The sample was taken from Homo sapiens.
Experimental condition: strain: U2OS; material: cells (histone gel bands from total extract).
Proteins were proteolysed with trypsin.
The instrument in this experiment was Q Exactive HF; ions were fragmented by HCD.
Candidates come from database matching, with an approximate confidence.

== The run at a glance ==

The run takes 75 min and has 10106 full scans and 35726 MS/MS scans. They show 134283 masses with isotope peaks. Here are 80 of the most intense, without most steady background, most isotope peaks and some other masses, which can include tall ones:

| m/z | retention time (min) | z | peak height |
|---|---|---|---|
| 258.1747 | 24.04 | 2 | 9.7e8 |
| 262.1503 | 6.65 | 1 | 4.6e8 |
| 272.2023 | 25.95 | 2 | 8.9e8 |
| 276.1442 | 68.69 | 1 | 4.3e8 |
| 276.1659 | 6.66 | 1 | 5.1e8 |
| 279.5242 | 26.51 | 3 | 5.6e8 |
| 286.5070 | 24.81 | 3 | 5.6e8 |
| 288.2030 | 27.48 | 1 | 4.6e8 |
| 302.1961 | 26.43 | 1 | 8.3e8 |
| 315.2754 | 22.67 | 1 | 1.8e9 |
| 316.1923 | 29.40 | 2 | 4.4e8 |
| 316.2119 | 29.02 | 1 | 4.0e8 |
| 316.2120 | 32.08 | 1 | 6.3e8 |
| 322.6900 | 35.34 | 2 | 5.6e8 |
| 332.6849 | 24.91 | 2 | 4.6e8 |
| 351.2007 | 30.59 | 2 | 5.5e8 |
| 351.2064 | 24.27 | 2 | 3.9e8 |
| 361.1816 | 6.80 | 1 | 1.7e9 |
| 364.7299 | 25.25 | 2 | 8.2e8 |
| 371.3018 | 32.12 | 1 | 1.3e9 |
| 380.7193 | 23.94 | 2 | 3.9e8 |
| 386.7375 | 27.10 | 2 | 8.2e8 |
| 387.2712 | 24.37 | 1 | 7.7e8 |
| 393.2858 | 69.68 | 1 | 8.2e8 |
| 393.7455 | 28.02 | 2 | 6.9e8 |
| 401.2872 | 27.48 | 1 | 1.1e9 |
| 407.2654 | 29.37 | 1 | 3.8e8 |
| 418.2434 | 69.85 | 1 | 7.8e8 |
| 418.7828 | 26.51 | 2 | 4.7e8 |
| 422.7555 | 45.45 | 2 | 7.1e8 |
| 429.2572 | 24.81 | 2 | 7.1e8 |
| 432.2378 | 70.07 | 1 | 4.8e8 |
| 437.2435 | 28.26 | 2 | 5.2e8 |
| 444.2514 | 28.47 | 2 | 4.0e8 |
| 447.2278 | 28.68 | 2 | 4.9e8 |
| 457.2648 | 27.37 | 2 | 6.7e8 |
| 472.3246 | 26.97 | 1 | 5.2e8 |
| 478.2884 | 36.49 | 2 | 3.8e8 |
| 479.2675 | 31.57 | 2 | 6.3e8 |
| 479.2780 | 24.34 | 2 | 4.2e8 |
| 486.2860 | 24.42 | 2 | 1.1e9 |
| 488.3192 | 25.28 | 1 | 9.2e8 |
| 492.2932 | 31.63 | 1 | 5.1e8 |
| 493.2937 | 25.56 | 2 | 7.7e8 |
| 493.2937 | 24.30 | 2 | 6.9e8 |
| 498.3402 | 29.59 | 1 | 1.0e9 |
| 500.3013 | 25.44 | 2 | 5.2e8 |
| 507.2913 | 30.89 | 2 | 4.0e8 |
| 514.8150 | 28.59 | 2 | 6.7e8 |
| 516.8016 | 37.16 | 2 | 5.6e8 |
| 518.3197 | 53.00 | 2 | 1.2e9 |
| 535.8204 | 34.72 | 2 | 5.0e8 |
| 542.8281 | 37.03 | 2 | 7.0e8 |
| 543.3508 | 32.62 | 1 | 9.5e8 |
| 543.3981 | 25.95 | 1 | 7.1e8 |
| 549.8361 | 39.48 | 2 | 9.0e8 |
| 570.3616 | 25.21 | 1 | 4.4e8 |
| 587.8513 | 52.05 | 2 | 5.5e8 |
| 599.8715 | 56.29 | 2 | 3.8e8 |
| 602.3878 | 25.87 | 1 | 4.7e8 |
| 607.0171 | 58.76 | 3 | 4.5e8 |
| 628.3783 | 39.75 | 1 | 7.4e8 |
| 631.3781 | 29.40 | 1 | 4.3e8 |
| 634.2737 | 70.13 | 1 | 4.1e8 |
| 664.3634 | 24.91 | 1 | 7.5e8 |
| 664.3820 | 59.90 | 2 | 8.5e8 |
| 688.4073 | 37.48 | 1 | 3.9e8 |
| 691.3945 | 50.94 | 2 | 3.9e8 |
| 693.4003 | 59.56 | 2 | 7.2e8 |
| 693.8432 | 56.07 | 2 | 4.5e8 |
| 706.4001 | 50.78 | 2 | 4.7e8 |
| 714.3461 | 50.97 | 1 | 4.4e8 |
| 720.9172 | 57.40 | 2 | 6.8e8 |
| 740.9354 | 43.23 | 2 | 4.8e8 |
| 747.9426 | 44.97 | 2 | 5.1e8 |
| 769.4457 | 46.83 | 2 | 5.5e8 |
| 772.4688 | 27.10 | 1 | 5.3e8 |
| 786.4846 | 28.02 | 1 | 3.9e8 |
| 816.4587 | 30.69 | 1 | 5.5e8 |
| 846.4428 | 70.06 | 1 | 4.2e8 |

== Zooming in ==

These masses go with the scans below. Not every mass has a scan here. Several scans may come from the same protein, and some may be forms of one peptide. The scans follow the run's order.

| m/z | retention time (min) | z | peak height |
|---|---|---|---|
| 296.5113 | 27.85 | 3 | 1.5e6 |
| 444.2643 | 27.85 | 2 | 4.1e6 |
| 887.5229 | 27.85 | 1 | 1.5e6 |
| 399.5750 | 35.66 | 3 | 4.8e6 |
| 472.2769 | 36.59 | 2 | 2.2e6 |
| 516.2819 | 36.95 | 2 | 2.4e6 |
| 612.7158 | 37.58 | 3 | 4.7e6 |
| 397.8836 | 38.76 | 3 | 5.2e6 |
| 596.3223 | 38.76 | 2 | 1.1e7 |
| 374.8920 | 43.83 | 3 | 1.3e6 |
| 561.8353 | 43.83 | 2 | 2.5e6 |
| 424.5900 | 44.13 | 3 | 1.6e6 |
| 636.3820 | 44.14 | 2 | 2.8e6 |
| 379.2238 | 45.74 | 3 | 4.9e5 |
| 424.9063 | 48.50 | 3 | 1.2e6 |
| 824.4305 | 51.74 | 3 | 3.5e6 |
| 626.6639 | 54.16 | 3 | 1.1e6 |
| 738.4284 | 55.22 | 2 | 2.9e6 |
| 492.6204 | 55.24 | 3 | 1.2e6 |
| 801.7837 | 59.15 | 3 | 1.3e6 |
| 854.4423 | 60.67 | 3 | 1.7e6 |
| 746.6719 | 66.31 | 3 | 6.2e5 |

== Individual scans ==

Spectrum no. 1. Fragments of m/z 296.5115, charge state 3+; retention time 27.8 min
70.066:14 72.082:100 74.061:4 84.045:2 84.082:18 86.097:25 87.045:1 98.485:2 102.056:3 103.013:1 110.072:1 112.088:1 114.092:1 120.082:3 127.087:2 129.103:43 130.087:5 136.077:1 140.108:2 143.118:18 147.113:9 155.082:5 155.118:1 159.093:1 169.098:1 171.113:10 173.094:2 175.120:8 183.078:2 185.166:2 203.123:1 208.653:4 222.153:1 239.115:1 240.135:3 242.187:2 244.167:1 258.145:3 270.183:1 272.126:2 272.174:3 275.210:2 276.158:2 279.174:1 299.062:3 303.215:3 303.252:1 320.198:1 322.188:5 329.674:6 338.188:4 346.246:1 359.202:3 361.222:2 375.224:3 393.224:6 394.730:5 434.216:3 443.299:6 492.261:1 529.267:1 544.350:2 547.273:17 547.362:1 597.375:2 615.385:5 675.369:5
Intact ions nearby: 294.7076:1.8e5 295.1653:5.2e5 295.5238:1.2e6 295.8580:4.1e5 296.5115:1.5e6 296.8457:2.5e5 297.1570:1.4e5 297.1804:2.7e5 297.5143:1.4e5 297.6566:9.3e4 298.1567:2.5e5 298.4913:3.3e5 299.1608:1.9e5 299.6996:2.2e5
Possible sequences:
- VLKGDVEK (0.98)
Protein: Actin-related protein 2 (ACTR2, P61160)
Peak labels:
72.082  imm. V
74.061  y1++
84.045  imm. E-H2O
84.082  imm. K-NH3
86.097  imm. L/I
102.056  imm. E
129.103  y1-H2O
130.087  y1-NH3
147.113  y1
185.166  a2
242.187  int(LK)
258.145  y2-H2O
272.126  int(GDV)
276.158  y2
329.674  y6-NH3++
338.188  y6++
375.224  y3
394.730  y7++
529.267  y5-H2O
547.273  y5
675.369  y6
Probably co-isolated: VAVATPAKK (3+), giving b2 171.113, b3 270.183, y2 275.210, y3 346.246, y4 443.299, y5 544.350, y6 615.385

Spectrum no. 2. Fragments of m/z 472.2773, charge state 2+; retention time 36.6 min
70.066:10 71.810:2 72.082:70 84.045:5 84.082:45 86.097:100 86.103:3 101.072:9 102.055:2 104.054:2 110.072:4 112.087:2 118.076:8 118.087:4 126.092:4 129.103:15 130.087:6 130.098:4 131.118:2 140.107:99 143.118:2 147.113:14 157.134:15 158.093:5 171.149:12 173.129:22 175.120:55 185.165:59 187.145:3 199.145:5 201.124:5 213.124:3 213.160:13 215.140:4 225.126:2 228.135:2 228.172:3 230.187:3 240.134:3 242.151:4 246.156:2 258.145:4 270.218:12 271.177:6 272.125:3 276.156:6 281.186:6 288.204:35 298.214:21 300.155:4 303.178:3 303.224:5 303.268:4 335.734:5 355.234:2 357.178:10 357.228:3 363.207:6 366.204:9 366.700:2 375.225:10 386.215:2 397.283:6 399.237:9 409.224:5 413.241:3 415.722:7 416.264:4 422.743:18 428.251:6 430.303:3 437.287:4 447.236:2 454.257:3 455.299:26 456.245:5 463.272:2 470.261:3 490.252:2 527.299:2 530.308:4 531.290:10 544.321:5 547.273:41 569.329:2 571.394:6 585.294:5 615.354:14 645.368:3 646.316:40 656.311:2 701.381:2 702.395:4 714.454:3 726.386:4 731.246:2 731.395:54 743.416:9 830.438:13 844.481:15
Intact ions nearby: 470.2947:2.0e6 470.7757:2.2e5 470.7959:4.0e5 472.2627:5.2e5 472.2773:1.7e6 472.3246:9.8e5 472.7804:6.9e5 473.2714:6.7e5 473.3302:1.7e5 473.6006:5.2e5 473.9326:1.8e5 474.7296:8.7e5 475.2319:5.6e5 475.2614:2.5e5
Relative to scan 1, this peptide measures about 56.03 Da heavier. Shared peaks include that scan's y1, y2, y3 and y5. Moved by the same mass, divided by the ion's charge: scan 1's y6 to 731.395, y6++ to 366.204, y7++ to 422.743.
Possible sequences:
- VLK[Propionyl]GDVEK (0.90)
Protein: Actin-related protein 2 (ACTR2, P61160)
Peak labels:
72.082  imm. V
84.045  imm. E-H2O
84.082  imm. K-NH3
86.097  imm. L/I
102.055  imm. E
129.103  y1-H2O
130.087  y1-NH3
147.113  y1
185.165  a2
213.160  b2
258.145  y2-H2O
272.125  int(GDV)
276.156  y2
355.234  int(LK[Propionyl]G)
357.178  int(K[Propionyl]GD)
366.204  y6++
375.225  y3
397.283  b3
422.743  y7++
456.245  int(K[Propionyl]GDV)
463.272  precursor-H2O++
470.261  int(LK[Propionyl]GD)
490.252  y4
547.273  y5
569.329  b5
731.395  y6
844.481  y7

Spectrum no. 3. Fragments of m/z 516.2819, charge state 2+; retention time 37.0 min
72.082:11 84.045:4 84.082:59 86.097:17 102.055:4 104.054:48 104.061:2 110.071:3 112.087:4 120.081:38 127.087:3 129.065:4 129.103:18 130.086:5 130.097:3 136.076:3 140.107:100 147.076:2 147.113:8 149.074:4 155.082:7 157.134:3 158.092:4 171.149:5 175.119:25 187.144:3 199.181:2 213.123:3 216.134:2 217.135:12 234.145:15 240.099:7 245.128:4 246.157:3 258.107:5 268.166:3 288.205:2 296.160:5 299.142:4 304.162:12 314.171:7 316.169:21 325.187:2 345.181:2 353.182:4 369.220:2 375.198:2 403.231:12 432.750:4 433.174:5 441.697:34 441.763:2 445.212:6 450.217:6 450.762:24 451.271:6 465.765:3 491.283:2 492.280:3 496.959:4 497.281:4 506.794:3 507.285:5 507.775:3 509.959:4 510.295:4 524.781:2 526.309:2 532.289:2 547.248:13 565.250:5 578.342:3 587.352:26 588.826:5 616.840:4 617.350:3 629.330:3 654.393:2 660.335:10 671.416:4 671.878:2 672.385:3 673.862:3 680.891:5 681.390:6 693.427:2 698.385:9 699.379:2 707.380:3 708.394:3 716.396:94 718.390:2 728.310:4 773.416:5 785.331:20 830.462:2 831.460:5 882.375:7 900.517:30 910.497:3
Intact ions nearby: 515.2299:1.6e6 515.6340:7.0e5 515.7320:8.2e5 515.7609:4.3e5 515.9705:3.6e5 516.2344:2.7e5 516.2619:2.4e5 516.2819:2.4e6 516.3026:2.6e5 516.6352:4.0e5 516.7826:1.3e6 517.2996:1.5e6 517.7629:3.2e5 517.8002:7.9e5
Possible sequences:
- MK[Propionyl]EK[Propionyl]VER (0.90)
Protein: T-complex protein 1 subunit beta (CCT2, P78371)
Peak labels:
72.082  imm. V
84.045  imm. E-H2O
102.055  imm. E
104.054  imm. M
112.087  imm. R-NH3
158.092  y1-NH3
175.119  y1
299.142  b2-NH3
304.162  y2
316.169  b2
403.231  y3
445.212  b3
450.762  y6++
587.352  y4
629.330  b4
698.385  y5-H2O
716.396  y5
900.517  y6

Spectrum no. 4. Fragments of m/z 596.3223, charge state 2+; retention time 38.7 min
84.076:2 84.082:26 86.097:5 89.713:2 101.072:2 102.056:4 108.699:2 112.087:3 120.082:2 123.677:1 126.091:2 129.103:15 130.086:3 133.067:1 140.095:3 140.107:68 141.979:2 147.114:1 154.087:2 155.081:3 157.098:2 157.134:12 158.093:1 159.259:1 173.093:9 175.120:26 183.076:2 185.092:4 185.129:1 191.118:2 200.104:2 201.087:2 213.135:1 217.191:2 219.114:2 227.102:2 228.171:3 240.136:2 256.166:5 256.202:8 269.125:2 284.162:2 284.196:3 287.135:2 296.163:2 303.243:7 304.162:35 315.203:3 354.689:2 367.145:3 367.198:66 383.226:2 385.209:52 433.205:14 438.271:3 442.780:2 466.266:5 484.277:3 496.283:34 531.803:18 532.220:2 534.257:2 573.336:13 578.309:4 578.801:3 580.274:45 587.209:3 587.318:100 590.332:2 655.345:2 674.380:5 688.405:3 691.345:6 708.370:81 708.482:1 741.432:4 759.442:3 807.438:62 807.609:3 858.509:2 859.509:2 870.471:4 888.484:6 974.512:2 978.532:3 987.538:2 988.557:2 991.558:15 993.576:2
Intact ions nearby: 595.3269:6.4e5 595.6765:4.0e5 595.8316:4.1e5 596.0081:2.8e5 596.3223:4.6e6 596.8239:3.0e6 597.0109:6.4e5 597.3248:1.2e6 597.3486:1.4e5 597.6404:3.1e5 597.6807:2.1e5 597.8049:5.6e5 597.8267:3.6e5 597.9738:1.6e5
Possible sequences:
- EAK[Propionyl]VKFEER (0.90)
Protein: Large ribosomal subunit protein eL27 (RPL27, P61353)
Peak labels:
84.082  imm. K-NH3
102.056  a1
112.087  imm. R-NH3
120.082  imm. F
158.093  y1-NH3
173.093  a2
175.120  y1
183.076  b2-H2O
201.087  b2
228.171  int(VK)
256.166  int(AK[Propionyl])
256.202  int(K[Propionyl]V-CO)
284.196  int(K[Propionyl]V)
287.135  y2-NH3
304.162  y2
354.689  y5++
367.198  b3-H2O
385.209  b3
433.205  y3
466.266  b4-H2O
484.277  b4
496.283  y7++
531.803  y8++
534.257  int(KFEE)
580.274  y4
587.318  precursor-H2O++
691.345  y5-NH3
708.370  y5
741.432  b6-H2O
759.442  b6
807.438  y6
870.471  b7-H2O
888.484  b7
991.558  y7

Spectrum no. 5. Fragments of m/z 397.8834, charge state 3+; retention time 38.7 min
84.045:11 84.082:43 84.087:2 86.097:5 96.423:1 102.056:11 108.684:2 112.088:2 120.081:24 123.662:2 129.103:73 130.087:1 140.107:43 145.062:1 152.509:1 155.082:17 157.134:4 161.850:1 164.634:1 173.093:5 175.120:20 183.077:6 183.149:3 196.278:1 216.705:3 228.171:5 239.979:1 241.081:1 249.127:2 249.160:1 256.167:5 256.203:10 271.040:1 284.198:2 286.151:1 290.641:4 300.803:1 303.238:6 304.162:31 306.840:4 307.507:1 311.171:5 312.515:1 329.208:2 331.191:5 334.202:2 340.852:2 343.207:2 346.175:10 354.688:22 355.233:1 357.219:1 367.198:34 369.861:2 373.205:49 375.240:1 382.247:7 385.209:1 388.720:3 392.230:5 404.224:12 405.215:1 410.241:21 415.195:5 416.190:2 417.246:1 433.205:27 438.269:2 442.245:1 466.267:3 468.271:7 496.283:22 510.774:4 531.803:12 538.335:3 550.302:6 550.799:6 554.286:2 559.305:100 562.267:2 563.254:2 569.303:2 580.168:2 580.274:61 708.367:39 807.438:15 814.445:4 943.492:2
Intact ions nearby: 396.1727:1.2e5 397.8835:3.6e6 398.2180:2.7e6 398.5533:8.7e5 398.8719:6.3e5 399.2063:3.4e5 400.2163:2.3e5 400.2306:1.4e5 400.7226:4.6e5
The same neutral mass as scan 4, at another charge and at about the same time. Shared peaks include that scan's y2, y3, y4, y5, y5++, y6, y7++ and y8++.
Possible sequences:
- EAK[Propionyl]VKFEER (0.90)
Protein: Large ribosomal subunit protein eL27 (RPL27, P61353)
Peak labels:
84.045  imm. E-H2O
84.082  imm. K-NH3
102.056  a1
112.088  imm. R-NH3
120.081  imm. F
173.093  a2
175.120  y1
183.077  b2-H2O
228.171  int(VK)
256.167  int(AK[Propionyl])
256.203  int(K[Propionyl]V-CO)
284.198  int(K[Propionyl]V)
286.151  y2-H2O
290.641  y4++
304.162  y2
331.191  y7+++
346.175  y5-NH3++
354.688  y5++
355.233  int(AK[Propionyl]V)
367.198  b3-H2O
375.240  int(VKF)
385.209  b3
404.224  y6++
405.215  int(KFE)
415.195  y3-H2O
433.205  y3
466.267  b4-H2O
496.283  y7++
531.803  y8++
562.267  y4-H2O
580.274  y4
708.367  y5
807.438  y6

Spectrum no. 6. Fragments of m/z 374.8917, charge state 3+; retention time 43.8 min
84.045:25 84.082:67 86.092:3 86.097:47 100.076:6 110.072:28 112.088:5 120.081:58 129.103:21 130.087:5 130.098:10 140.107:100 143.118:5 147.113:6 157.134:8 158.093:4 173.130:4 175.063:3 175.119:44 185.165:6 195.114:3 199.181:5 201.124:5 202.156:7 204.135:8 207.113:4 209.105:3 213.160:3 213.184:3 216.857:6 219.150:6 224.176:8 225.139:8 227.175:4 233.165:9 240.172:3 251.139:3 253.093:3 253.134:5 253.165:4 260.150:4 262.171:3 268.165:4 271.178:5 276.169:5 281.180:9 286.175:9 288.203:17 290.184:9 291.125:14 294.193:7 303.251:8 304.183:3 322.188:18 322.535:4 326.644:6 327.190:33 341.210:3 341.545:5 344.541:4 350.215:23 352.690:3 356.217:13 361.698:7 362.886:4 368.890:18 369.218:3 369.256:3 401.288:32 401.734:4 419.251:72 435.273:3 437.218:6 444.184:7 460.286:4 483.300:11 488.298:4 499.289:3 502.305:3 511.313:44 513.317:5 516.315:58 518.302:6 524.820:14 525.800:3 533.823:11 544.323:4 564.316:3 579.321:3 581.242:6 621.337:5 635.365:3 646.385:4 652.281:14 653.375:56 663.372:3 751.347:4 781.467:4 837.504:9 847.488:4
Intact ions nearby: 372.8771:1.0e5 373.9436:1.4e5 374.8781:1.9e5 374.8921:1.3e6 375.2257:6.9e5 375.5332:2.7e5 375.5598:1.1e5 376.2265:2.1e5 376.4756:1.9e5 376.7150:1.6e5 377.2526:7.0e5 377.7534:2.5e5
Possible sequences:
- TK[Propionyl]K[Propionyl]HDLLR (0.90)
Protein: Transcriptional adapter 3 (TADA3, O75528)
Peak labels:
86.097  imm. L/I
110.072  imm. H
112.088  imm. R-NH3
158.093  y1-NH3
175.119  y1
199.181  int(LL-CO)
227.175  int(LL)
253.093  int(HD)
268.165  b2-H2O
271.178  y2-NH3
286.175  b2
288.203  y2
294.193  int(K[Propionyl]H-CO)
304.183  b4++
322.188  int(K[Propionyl]H)
327.190  y5++
341.210  y7+++
352.690  b5-H2O++
361.698  b5++
368.890  precursor-H2O+++
369.218  precursor-NH3+++
401.288  y3
419.251  y6++
437.218  int(K[Propionyl]HD)
499.289  y4-NH3
502.305  y7-H2O++
511.313  y7++
516.315  y4
621.337  int(K[Propionyl]K[Propionyl]HD)
635.365  y5-H2O
653.375  y5

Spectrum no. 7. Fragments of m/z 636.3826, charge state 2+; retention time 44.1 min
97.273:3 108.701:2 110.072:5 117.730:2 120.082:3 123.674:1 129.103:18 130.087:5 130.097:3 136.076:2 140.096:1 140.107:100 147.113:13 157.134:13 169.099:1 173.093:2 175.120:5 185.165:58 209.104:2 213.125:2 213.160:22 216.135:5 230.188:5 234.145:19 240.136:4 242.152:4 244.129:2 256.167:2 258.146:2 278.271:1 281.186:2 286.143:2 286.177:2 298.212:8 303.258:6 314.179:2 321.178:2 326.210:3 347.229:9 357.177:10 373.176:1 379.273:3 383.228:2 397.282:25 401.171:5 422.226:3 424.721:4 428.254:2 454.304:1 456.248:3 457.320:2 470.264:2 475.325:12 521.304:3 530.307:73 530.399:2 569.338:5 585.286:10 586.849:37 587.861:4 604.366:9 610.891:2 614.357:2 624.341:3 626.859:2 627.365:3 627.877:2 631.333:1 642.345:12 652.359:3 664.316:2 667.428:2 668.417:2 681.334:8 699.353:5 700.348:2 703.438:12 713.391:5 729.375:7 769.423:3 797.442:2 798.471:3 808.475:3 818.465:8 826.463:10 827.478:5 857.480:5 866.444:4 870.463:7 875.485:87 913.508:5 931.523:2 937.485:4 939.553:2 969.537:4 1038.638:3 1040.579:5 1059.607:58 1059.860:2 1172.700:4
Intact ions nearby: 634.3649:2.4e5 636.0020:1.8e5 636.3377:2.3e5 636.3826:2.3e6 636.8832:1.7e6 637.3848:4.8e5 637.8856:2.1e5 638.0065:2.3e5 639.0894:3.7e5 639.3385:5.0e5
Compared with scan 2, the neutral mass is about 328.21 Da heavier. The peaks in common include that scan's b2, b3 and y1. Shifted by that mass: that scan's y2 to 604.366 (y5 here), y3 to 703.438 (y6 here), y4 to 818.465 (y7 here), y5 to 875.485 (y8 here), y6 to 1059.607 (y9 here).
Possible sequences:
- VLK[Propionyl]GDVEKLSK (0.90)
Protein: Actin-related protein 2 (ACTR2, P61160)
Peak labels:
129.103  y1-H2O
130.087  y1-NH3
147.113  y1
185.165  a2
213.160  b2
216.135  y2-H2O
234.145  y2
240.136  int(EK-H2O)
242.152  int(K[Propionyl]G)
258.146  int(EK)
298.212  int(LK[Propionyl])
347.229  y3
357.177  int(K[Propionyl]GD)
379.273  b3-H2O
397.282  b3
401.171  int(GDVE)
454.304  b4
456.248  int(K[Propionyl]GDV)
470.264  int(LK[Propionyl]GD)
475.325  y4
521.304  y9-H2O++
530.307  y9++
586.849  y10++
604.366  y5
703.438  y6
797.442  b7
818.465  y7
857.480  y8-H2O
875.485  y8
1059.607  y9
1172.700  y10

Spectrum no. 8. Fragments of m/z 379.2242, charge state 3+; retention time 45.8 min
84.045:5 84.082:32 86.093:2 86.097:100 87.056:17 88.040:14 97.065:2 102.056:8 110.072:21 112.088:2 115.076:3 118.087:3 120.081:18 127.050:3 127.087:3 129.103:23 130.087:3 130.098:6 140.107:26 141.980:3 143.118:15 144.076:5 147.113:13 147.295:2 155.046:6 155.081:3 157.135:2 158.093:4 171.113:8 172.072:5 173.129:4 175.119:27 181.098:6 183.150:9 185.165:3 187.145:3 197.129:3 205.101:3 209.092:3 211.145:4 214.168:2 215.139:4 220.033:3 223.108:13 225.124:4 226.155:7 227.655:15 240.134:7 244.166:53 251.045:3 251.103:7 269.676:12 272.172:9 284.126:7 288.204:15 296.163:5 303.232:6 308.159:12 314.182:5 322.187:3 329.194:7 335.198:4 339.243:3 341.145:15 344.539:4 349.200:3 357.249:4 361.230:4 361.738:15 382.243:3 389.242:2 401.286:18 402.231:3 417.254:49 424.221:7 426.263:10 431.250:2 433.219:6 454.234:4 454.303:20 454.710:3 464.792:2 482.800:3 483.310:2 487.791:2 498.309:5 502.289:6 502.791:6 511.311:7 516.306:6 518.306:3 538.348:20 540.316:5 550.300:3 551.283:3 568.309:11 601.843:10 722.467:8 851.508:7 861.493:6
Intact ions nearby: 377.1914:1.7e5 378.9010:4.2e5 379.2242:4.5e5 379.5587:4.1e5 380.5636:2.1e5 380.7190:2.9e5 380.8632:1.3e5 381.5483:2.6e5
Possible sequences:
- NGIEK[Propionyl]HLLR (0.90)
Protein: Asparagine synthetase [glutamine-hydrolyzing] (ASNS, P08243)
Peak labels:
84.045  imm. E-H2O
86.097  imm. L/I
87.056  a1
102.056  imm. E
110.072  imm. H
112.088  imm. R-NH3
144.076  a2
155.046  b2-NH3
158.093  y1-NH3
172.072  b2
175.119  y1
269.676  y4++
288.204  y2
361.738  y5++
401.286  y3
417.254  y6-H2O++
426.263  y6++
482.800  y7++
502.791  y8-NH3++
511.311  y8++
538.348  y4
722.467  y5
851.508  y6

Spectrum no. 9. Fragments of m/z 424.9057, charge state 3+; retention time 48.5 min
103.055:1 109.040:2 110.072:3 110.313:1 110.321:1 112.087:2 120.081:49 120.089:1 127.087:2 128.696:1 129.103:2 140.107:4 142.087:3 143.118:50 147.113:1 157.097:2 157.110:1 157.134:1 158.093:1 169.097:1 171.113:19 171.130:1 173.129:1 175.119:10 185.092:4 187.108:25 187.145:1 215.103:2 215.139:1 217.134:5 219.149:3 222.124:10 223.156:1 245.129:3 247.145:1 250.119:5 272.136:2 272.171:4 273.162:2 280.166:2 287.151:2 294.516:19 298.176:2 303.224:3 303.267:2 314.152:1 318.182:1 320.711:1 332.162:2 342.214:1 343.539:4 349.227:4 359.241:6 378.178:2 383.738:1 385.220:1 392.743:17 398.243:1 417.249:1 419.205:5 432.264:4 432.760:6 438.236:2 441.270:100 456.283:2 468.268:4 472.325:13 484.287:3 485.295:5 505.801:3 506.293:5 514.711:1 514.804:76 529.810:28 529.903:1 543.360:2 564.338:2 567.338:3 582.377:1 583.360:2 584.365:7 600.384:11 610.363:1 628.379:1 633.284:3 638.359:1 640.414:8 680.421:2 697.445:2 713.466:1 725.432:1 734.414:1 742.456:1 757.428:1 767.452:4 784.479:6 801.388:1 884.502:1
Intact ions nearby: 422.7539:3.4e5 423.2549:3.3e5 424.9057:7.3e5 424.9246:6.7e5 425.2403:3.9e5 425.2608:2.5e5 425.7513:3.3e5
Possible sequences:
- DVFRDPALK[Propionyl]R (0.75)
- something else (0.25)
Protein: Large ribosomal subunit protein eL27 (RPL27, P61353), if the peptide is right
Peak labels:
112.087  imm. R-NH3
120.081  imm. F
157.110  y1-H2O
158.093  y1-NH3
175.119  y1
187.108  a2
215.103  b2
320.711  y5++
342.214  y2-NH3
359.241  y2
419.205  int(FRD)
472.325  y3
529.810  y8++
543.360  y4
640.414  y5
801.388  b7

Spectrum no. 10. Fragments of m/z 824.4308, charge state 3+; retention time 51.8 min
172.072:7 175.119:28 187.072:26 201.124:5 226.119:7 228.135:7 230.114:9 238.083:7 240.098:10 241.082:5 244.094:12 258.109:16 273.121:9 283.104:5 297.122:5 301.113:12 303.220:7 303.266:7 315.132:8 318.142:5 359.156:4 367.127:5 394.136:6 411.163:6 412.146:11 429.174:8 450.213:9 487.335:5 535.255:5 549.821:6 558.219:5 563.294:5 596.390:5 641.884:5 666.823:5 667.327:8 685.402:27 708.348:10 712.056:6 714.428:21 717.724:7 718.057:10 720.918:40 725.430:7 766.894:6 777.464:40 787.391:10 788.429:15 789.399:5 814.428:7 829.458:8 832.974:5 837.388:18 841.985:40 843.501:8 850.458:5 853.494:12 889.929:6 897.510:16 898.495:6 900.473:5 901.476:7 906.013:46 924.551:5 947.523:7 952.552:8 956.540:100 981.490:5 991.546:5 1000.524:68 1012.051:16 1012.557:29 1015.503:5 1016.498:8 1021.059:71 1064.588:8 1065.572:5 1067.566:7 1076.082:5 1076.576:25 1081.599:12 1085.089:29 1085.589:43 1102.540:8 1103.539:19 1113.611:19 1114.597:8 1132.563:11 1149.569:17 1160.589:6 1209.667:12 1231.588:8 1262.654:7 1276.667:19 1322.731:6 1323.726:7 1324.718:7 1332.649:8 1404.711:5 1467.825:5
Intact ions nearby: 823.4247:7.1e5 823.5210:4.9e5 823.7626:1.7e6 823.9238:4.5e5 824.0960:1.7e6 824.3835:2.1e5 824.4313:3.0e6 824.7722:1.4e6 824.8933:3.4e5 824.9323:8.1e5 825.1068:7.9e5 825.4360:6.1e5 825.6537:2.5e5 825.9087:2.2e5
Possible sequences:
- VRQLVEQVEQIQK[Propionyl]EQNYQR (0.85)
- something else (0.15)
Protein: Transmembrane emp24 domain-containing protein 9 (TMED9, Q9BVK6)
Peak labels:
175.119  y1
596.390  b5
708.348  y5
725.430  b6
837.388  y6
853.494  b7
952.552  b8
1064.588  b9-NH3
1076.082  b17-H2O++
1076.576  b17-NH3++
1081.599  b9
1085.089  b17++
1085.589  b17++ isotope
1149.569  y8
1209.667  b10
1262.654  y9
1322.731  b11
1323.726  b11 isotope
1324.718  b11 2nd isotope

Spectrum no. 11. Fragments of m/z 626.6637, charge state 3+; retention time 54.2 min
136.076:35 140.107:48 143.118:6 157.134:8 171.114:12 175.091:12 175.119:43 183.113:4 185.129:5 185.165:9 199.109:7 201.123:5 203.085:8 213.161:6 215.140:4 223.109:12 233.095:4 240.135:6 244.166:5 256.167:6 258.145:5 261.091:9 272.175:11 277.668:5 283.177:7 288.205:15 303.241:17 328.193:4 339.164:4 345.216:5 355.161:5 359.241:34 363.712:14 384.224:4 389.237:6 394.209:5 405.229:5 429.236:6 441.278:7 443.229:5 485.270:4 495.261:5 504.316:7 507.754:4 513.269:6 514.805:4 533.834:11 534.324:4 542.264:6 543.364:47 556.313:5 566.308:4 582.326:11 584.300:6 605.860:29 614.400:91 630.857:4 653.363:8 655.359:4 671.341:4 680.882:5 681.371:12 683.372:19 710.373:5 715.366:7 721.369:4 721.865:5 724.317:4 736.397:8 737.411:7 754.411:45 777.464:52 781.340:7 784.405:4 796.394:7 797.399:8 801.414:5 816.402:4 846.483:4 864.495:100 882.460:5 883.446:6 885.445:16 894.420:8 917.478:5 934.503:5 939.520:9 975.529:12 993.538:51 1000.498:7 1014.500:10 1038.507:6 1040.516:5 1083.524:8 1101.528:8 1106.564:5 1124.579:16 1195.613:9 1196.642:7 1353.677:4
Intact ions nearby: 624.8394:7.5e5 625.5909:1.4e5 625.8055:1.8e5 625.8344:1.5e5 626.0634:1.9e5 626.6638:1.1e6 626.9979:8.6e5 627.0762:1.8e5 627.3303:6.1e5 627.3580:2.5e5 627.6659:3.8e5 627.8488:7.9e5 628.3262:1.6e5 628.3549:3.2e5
Possible sequences:
- TPGKEAVAMESYAK[Propionyl]ALR (0.90)
Protein: T-complex protein 1 subunit beta (CCT2, P78371)
Peak labels:
136.076  imm. Y
157.134  int(AL-CO)
171.114  a2
175.091  int(AM-CO)
175.119  y1
185.129  int(AL)
199.109  b2
203.085  int(AM)
233.095  int(ME-CO)
240.135  int(KE-H2O)
256.167  int(AK[Propionyl])
258.145  int(KE)
261.091  int(ME)
283.177  int(PGK)
288.205  y2
359.241  y3
384.224  b4
389.237  y6++
443.229  b9++
485.270  a5
495.261  b5-H2O
507.754  b10++
513.269  b5
542.264  b11-H2O++
543.364  y4
556.313  a6
582.326  int(PGKEAV)
584.300  b6
614.400  y5
683.372  b7
736.397  b8-H2O
754.411  b8
777.464  y6
846.483  y7-H2O
864.495  y7
885.445  b9
975.529  y8-H2O
993.538  y8
1014.500  b10
1083.524  b11-H2O
1101.528  b11
1106.564  y9-H2O
1124.579  y9
1195.613  y10

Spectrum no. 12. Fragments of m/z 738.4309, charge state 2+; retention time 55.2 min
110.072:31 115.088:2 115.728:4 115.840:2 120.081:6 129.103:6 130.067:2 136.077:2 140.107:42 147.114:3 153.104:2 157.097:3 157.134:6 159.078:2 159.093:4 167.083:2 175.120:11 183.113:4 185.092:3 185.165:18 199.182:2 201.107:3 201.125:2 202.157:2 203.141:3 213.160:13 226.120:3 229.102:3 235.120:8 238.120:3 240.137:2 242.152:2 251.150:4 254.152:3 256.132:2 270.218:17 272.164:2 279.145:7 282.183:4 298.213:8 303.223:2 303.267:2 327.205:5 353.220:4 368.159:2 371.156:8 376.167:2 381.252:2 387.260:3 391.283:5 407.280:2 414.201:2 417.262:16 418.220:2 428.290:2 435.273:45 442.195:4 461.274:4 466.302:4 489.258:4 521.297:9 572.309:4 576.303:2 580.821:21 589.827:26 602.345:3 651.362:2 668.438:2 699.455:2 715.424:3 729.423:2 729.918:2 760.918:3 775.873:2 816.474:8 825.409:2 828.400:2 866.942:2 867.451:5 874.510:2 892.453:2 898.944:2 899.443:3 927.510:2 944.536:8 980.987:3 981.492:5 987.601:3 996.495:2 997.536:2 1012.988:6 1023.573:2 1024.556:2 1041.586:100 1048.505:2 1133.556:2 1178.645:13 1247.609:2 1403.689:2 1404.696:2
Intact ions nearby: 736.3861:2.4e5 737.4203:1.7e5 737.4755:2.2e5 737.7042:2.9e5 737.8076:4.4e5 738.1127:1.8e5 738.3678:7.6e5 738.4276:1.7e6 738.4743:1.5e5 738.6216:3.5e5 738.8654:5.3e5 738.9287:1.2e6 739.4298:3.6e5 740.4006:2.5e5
Possible sequences:
- K[Propionyl]IHPQTIIAGWR (0.85)
- something else (0.15)
Protein: T-complex protein 1 subunit beta (CCT2, P78371)
Peak labels:
110.072  imm. H
157.134  a1
159.093  imm. W
175.120  y1
226.120  int(PQ)
235.120  int(HP)
242.152  int(IAG)
251.150  int(IH)
270.218  a2
298.213  b2
407.280  a3
417.262  b3-H2O
418.220  y3
435.273  b3
489.258  y4
521.297  y9++
580.821  y10-H2O++
589.827  y10++
602.345  y5
715.424  y6
729.423  precursor-H2O++
729.918  precursor-NH3++
816.474  y7
874.510  b7
927.510  y8-NH3
944.536  y8
987.601  b8
1023.573  y9-H2O
1024.556  y9-NH3
1041.586  y9
1178.645  y10

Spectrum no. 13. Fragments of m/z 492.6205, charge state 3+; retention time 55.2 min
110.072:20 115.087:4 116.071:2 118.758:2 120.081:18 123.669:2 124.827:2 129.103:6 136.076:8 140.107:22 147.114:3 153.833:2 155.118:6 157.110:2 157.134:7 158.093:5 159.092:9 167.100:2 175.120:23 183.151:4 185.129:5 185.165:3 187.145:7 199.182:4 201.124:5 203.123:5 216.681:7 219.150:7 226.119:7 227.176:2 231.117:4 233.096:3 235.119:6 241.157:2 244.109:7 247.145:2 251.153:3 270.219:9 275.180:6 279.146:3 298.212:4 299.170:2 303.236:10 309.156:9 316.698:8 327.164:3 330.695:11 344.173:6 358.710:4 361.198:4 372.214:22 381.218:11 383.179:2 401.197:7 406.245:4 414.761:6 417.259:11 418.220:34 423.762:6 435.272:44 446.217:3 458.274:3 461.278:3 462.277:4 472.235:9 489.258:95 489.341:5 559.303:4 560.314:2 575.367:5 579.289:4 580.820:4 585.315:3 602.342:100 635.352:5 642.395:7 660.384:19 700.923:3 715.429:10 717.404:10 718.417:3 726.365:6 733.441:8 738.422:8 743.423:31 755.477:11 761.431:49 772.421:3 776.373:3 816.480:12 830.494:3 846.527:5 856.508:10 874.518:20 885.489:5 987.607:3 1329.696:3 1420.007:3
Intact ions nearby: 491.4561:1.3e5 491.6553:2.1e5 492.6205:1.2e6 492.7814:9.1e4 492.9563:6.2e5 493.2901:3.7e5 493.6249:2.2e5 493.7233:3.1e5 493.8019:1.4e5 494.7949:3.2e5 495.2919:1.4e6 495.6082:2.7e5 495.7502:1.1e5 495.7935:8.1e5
Same neutral mass as scan 12, at another charge and at about the same time. The peaks in common include that scan's b7, b8, y1, y3, y4, y5, y6 and y7.
Possible sequences:
- K[Propionyl]IHPQTIIAGWR (0.80)
- [Propionyl]-KIHPQTIIAGWR (0.10)
Protein: T-complex protein 1 subunit beta (CCT2, P78371)
Peak labels for the leading candidate:
110.072  imm. H
157.110  y1-H2O
157.134  a1
158.093  y1-NH3
159.092  imm. W
175.120  y1
185.129  int(IA)
199.182  int(II-CO)
226.119  int(PQ)
227.176  int(II)
235.119  int(HP)
244.109  int(GW)
251.153  int(IH)
270.219  a2
298.212  b2
330.695  b5++
344.173  y2-NH3
361.198  y2
372.214  b6-H2O++
381.218  b6++
401.197  y3-NH3
417.259  b3-H2O
418.220  y3
435.272  b3
472.235  y4-NH3
489.258  y4
580.820  y10-H2O++
585.315  y5-NH3
602.342  y5
660.384  b5
715.429  y6
733.441  a6
743.423  b6-H2O
761.431  b6
816.480  y7
846.527  a7
856.508  b7-H2O
874.518  b7
987.607  b8

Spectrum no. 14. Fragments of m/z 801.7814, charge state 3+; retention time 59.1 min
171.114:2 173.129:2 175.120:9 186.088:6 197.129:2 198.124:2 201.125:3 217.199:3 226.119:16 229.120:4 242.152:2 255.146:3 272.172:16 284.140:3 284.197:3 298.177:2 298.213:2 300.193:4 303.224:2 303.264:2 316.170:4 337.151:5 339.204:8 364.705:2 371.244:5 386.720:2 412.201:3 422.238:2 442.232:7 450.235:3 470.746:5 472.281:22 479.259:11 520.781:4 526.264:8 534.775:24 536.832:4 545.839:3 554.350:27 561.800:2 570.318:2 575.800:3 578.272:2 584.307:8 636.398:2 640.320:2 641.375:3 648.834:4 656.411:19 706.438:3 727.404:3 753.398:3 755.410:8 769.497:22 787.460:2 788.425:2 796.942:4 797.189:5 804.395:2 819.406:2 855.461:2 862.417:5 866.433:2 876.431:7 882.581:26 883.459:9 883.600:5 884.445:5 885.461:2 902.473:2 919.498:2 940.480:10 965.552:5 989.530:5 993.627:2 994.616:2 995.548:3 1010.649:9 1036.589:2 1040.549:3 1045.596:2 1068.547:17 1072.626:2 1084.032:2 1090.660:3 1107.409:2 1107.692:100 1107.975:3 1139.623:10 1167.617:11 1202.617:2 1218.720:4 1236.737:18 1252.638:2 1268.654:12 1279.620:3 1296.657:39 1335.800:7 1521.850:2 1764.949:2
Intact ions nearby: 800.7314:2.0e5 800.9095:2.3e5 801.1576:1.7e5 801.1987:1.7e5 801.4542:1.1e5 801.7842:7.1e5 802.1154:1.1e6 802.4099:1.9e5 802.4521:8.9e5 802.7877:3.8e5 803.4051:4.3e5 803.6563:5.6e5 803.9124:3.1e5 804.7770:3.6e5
Possible sequences:
- MK[Propionyl]RPWQGQVEPQLLK[Propionyl]TVPR (0.90)
Protein: Galactose-1-phosphate uridylyltransferase (GALT, P07902)
Peak labels:
173.129  int(TV-CO)
175.120  y1
186.088  int(QG)
197.129  int(VP)
198.124  int(PQ-CO)
201.125  int(TV)
226.119  int(PQ)
229.120  int(VE)
242.152  int(QL)
255.146  y2-NH3
272.172  y2
284.140  int(PW)
298.177  int(TVP)
298.213  int(LK[Propionyl])
316.170  b2
339.204  int(PQL)
371.244  y3
412.201  int(PWQ)
442.232  b6++
470.746  b7++
526.264  b8-NH3++
534.775  b8++
545.839  y9-NH3++
554.350  y9++
575.800  b9-NH3++
584.307  b9++
640.320  b10-NH3++
648.834  b10++
656.411  y5
755.410  b5
769.497  y6
866.433  b6-NH3
882.581  y7
883.459  b6
940.480  b7
993.627  y8-NH3
1010.649  y8
1040.549  a8
1068.547  b8
1090.660  y9-NH3
1107.692  y9
1139.623  a9
1167.617  b9
1218.720  y10-H2O
1236.737  y10
1268.654  a10
1279.620  b10-NH3
1296.657  b10
1335.800  y11

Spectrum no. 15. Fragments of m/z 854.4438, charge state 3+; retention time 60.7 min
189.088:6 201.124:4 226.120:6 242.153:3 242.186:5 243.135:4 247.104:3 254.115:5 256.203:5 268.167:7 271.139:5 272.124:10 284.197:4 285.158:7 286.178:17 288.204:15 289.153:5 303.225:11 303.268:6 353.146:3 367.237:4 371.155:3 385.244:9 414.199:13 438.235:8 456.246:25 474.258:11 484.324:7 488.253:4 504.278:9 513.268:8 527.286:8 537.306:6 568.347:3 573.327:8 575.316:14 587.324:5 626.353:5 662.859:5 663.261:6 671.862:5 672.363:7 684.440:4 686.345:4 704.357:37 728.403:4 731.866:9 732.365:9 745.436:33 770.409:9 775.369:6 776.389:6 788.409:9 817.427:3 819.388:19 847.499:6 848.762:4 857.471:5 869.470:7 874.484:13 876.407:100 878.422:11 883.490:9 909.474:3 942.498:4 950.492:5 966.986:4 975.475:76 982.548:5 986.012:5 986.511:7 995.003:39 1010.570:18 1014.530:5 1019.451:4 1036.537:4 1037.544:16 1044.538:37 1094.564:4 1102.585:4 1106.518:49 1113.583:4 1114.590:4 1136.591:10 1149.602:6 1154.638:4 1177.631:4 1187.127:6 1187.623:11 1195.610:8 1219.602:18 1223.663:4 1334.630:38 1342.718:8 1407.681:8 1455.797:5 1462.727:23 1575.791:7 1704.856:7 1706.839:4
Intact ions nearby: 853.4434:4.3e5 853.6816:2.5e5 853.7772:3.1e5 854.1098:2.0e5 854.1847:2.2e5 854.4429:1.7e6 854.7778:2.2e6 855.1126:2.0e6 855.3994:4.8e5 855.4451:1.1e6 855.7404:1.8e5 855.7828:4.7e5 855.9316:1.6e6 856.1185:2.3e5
Possible sequences:
- STTK[Propionyl]VGNIEIKDLMVGDEASELR (0.90)
Protein: Actin-related protein 2 (ACTR2, P61160)
Peak labels:
189.088  b2
242.186  int(IK)
243.135  int(IE)
256.203  int(K[Propionyl]V-CO)
268.167  int(TK[Propionyl]-H2O)
271.139  int(VGN)
272.124  b3-H2O
284.197  int(K[Propionyl]V)
285.158  int(GNI)
286.178  int(TK[Propionyl])
288.204  y2
367.237  int(TK[Propionyl]V-H2O)
385.244  int(TK[Propionyl]V)
414.199  int(GNIE)
456.246  b4-H2O
474.258  b4
488.253  int(KDLM)
504.278  y4
573.327  b5
575.316  y5
662.859  b12-H2O++
671.862  b12++
672.363  b12++ isotope
686.345  y6-H2O
704.357  y6
728.403  b13++
731.866  y13++
732.365  y13++ isotope
788.409  y14++
819.388  y7
848.762  precursor-NH3+++
857.471  b8
876.407  y8
909.474  y16++
975.475  y9
986.511  b9
995.003  y18++
1044.538  y19++
1106.518  y10
1136.591  y20++
1187.127  y21++
1187.623  y21++ isotope
1219.602  y11
1334.630  y12
1342.718  b12
1455.797  b13
1462.727  y13
1575.791  y14
1704.856  y15

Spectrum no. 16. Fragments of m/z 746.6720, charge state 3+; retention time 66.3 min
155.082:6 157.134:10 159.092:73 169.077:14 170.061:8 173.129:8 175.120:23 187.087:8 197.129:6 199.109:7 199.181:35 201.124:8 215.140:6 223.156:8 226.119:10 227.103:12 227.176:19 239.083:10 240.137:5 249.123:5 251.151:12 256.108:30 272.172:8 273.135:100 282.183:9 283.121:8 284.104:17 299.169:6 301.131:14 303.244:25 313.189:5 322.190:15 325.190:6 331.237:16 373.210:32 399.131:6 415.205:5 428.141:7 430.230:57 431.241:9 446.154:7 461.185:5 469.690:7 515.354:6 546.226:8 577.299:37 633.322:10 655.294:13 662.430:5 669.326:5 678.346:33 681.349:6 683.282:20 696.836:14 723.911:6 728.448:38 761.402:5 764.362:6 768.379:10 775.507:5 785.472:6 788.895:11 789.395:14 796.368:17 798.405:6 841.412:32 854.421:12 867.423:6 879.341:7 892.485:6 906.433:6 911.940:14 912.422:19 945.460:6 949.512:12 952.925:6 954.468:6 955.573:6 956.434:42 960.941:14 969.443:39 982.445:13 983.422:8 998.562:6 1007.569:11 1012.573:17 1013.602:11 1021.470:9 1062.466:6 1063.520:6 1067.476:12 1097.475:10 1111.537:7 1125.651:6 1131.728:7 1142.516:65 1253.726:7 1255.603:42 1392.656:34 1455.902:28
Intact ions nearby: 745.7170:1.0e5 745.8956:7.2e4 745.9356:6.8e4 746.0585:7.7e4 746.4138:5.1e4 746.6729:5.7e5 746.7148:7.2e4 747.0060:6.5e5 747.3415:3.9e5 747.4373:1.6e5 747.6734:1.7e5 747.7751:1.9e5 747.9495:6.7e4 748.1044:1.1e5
Possible sequences:
- NWDDMK[Propionyl]HLWDYTFGPEK (0.90)
Protein: Actin-related protein 2 (ACTR2, P61160)
Peak labels:
155.082  int(GP)
159.092  imm. W
199.109  int(PE-CO)
223.156  int(HL-CO)
227.103  int(PE)
249.123  int(TF)
251.151  int(HL)
273.135  a2
283.121  b2-H2O
284.104  b2-NH3
301.131  b2
322.190  int(K[Propionyl]H)
373.210  y3
399.131  b3-NH3
430.230  y4
546.226  int(DDMK[Propionyl])
577.299  y5
678.346  y6
696.836  y11++
788.895  y12++
789.395  y12++ isotope
841.412  y7
854.421  y13++
911.940  y14++
956.434  y8
960.941  y15-NH3++
969.443  y15++
1142.516  y9
1255.603  y10
1392.656  y11

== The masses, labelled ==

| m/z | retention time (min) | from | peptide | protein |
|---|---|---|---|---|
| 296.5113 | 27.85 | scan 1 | VLKGDVEK | ACTR2 |
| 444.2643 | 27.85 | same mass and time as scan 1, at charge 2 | VLKGDVEK | ACTR2 |
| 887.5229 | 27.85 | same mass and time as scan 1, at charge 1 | VLKGDVEK | ACTR2 |
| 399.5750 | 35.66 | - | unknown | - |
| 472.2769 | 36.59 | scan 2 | VLK[Propionyl]GDVEK | ACTR2 |
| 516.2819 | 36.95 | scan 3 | MK[Propionyl]EK[Propionyl]VER | CCT2 |
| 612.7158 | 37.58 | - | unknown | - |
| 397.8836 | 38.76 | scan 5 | EAK[Propionyl]VKFEER | RPL27 |
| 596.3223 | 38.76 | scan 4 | EAK[Propionyl]VKFEER | RPL27 |
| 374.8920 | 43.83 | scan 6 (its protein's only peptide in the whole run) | TK[Propionyl]K[Propionyl]HDLLR | TADA3 (rests on one peptide) |
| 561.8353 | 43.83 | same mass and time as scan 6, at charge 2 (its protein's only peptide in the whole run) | TK[Propionyl]K[Propionyl]HDLLR | TADA3 (rests on one peptide) |
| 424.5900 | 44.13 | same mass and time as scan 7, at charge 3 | VLK[Propionyl]GDVEKLSK | ACTR2 |
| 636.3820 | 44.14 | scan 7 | VLK[Propionyl]GDVEKLSK | ACTR2 |
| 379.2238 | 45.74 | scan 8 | NGIEK[Propionyl]HLLR | ASNS |
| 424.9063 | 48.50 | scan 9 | DVFRDPALK[Propionyl]R (uncertain) | RPL27, if the peptide is right |
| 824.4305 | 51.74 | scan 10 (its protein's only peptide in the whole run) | VRQLVEQVEQIQK[Propionyl]EQNYQR | TMED9 (rests on one peptide) |
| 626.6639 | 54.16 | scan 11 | TPGKEAVAMESYAK[Propionyl]ALR | CCT2 |
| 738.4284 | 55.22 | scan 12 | K[Propionyl]IHPQTIIAGWR | CCT2 |
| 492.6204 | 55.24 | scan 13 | K[Propionyl]IHPQTIIAGWR (site uncertain) | CCT2 |
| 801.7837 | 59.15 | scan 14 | MK[Propionyl]RPWQGQVEPQLLK[Propionyl]TVPR | GALT |
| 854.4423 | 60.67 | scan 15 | STTK[Propionyl]VGNIEIKDLMVGDEASELR | ACTR2 |
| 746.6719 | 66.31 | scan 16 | NWDDMK[Propionyl]HLWDYTFGPEK | ACTR2 |

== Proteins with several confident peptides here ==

- Scans 1, 2, 7, 15 and 16: 4 peptides of Actin-related protein 2 (ACTR2, P61160). These scans cover residues 43-65, 81-97 and 329-339 of its 394 residues.
- Scans 3, 11, 12 and 13: 3 peptides of T-complex protein 1 subunit beta (CCT2, P78371). These scans cover residues 120-131, 275-281 and 428-444 of its 535 residues.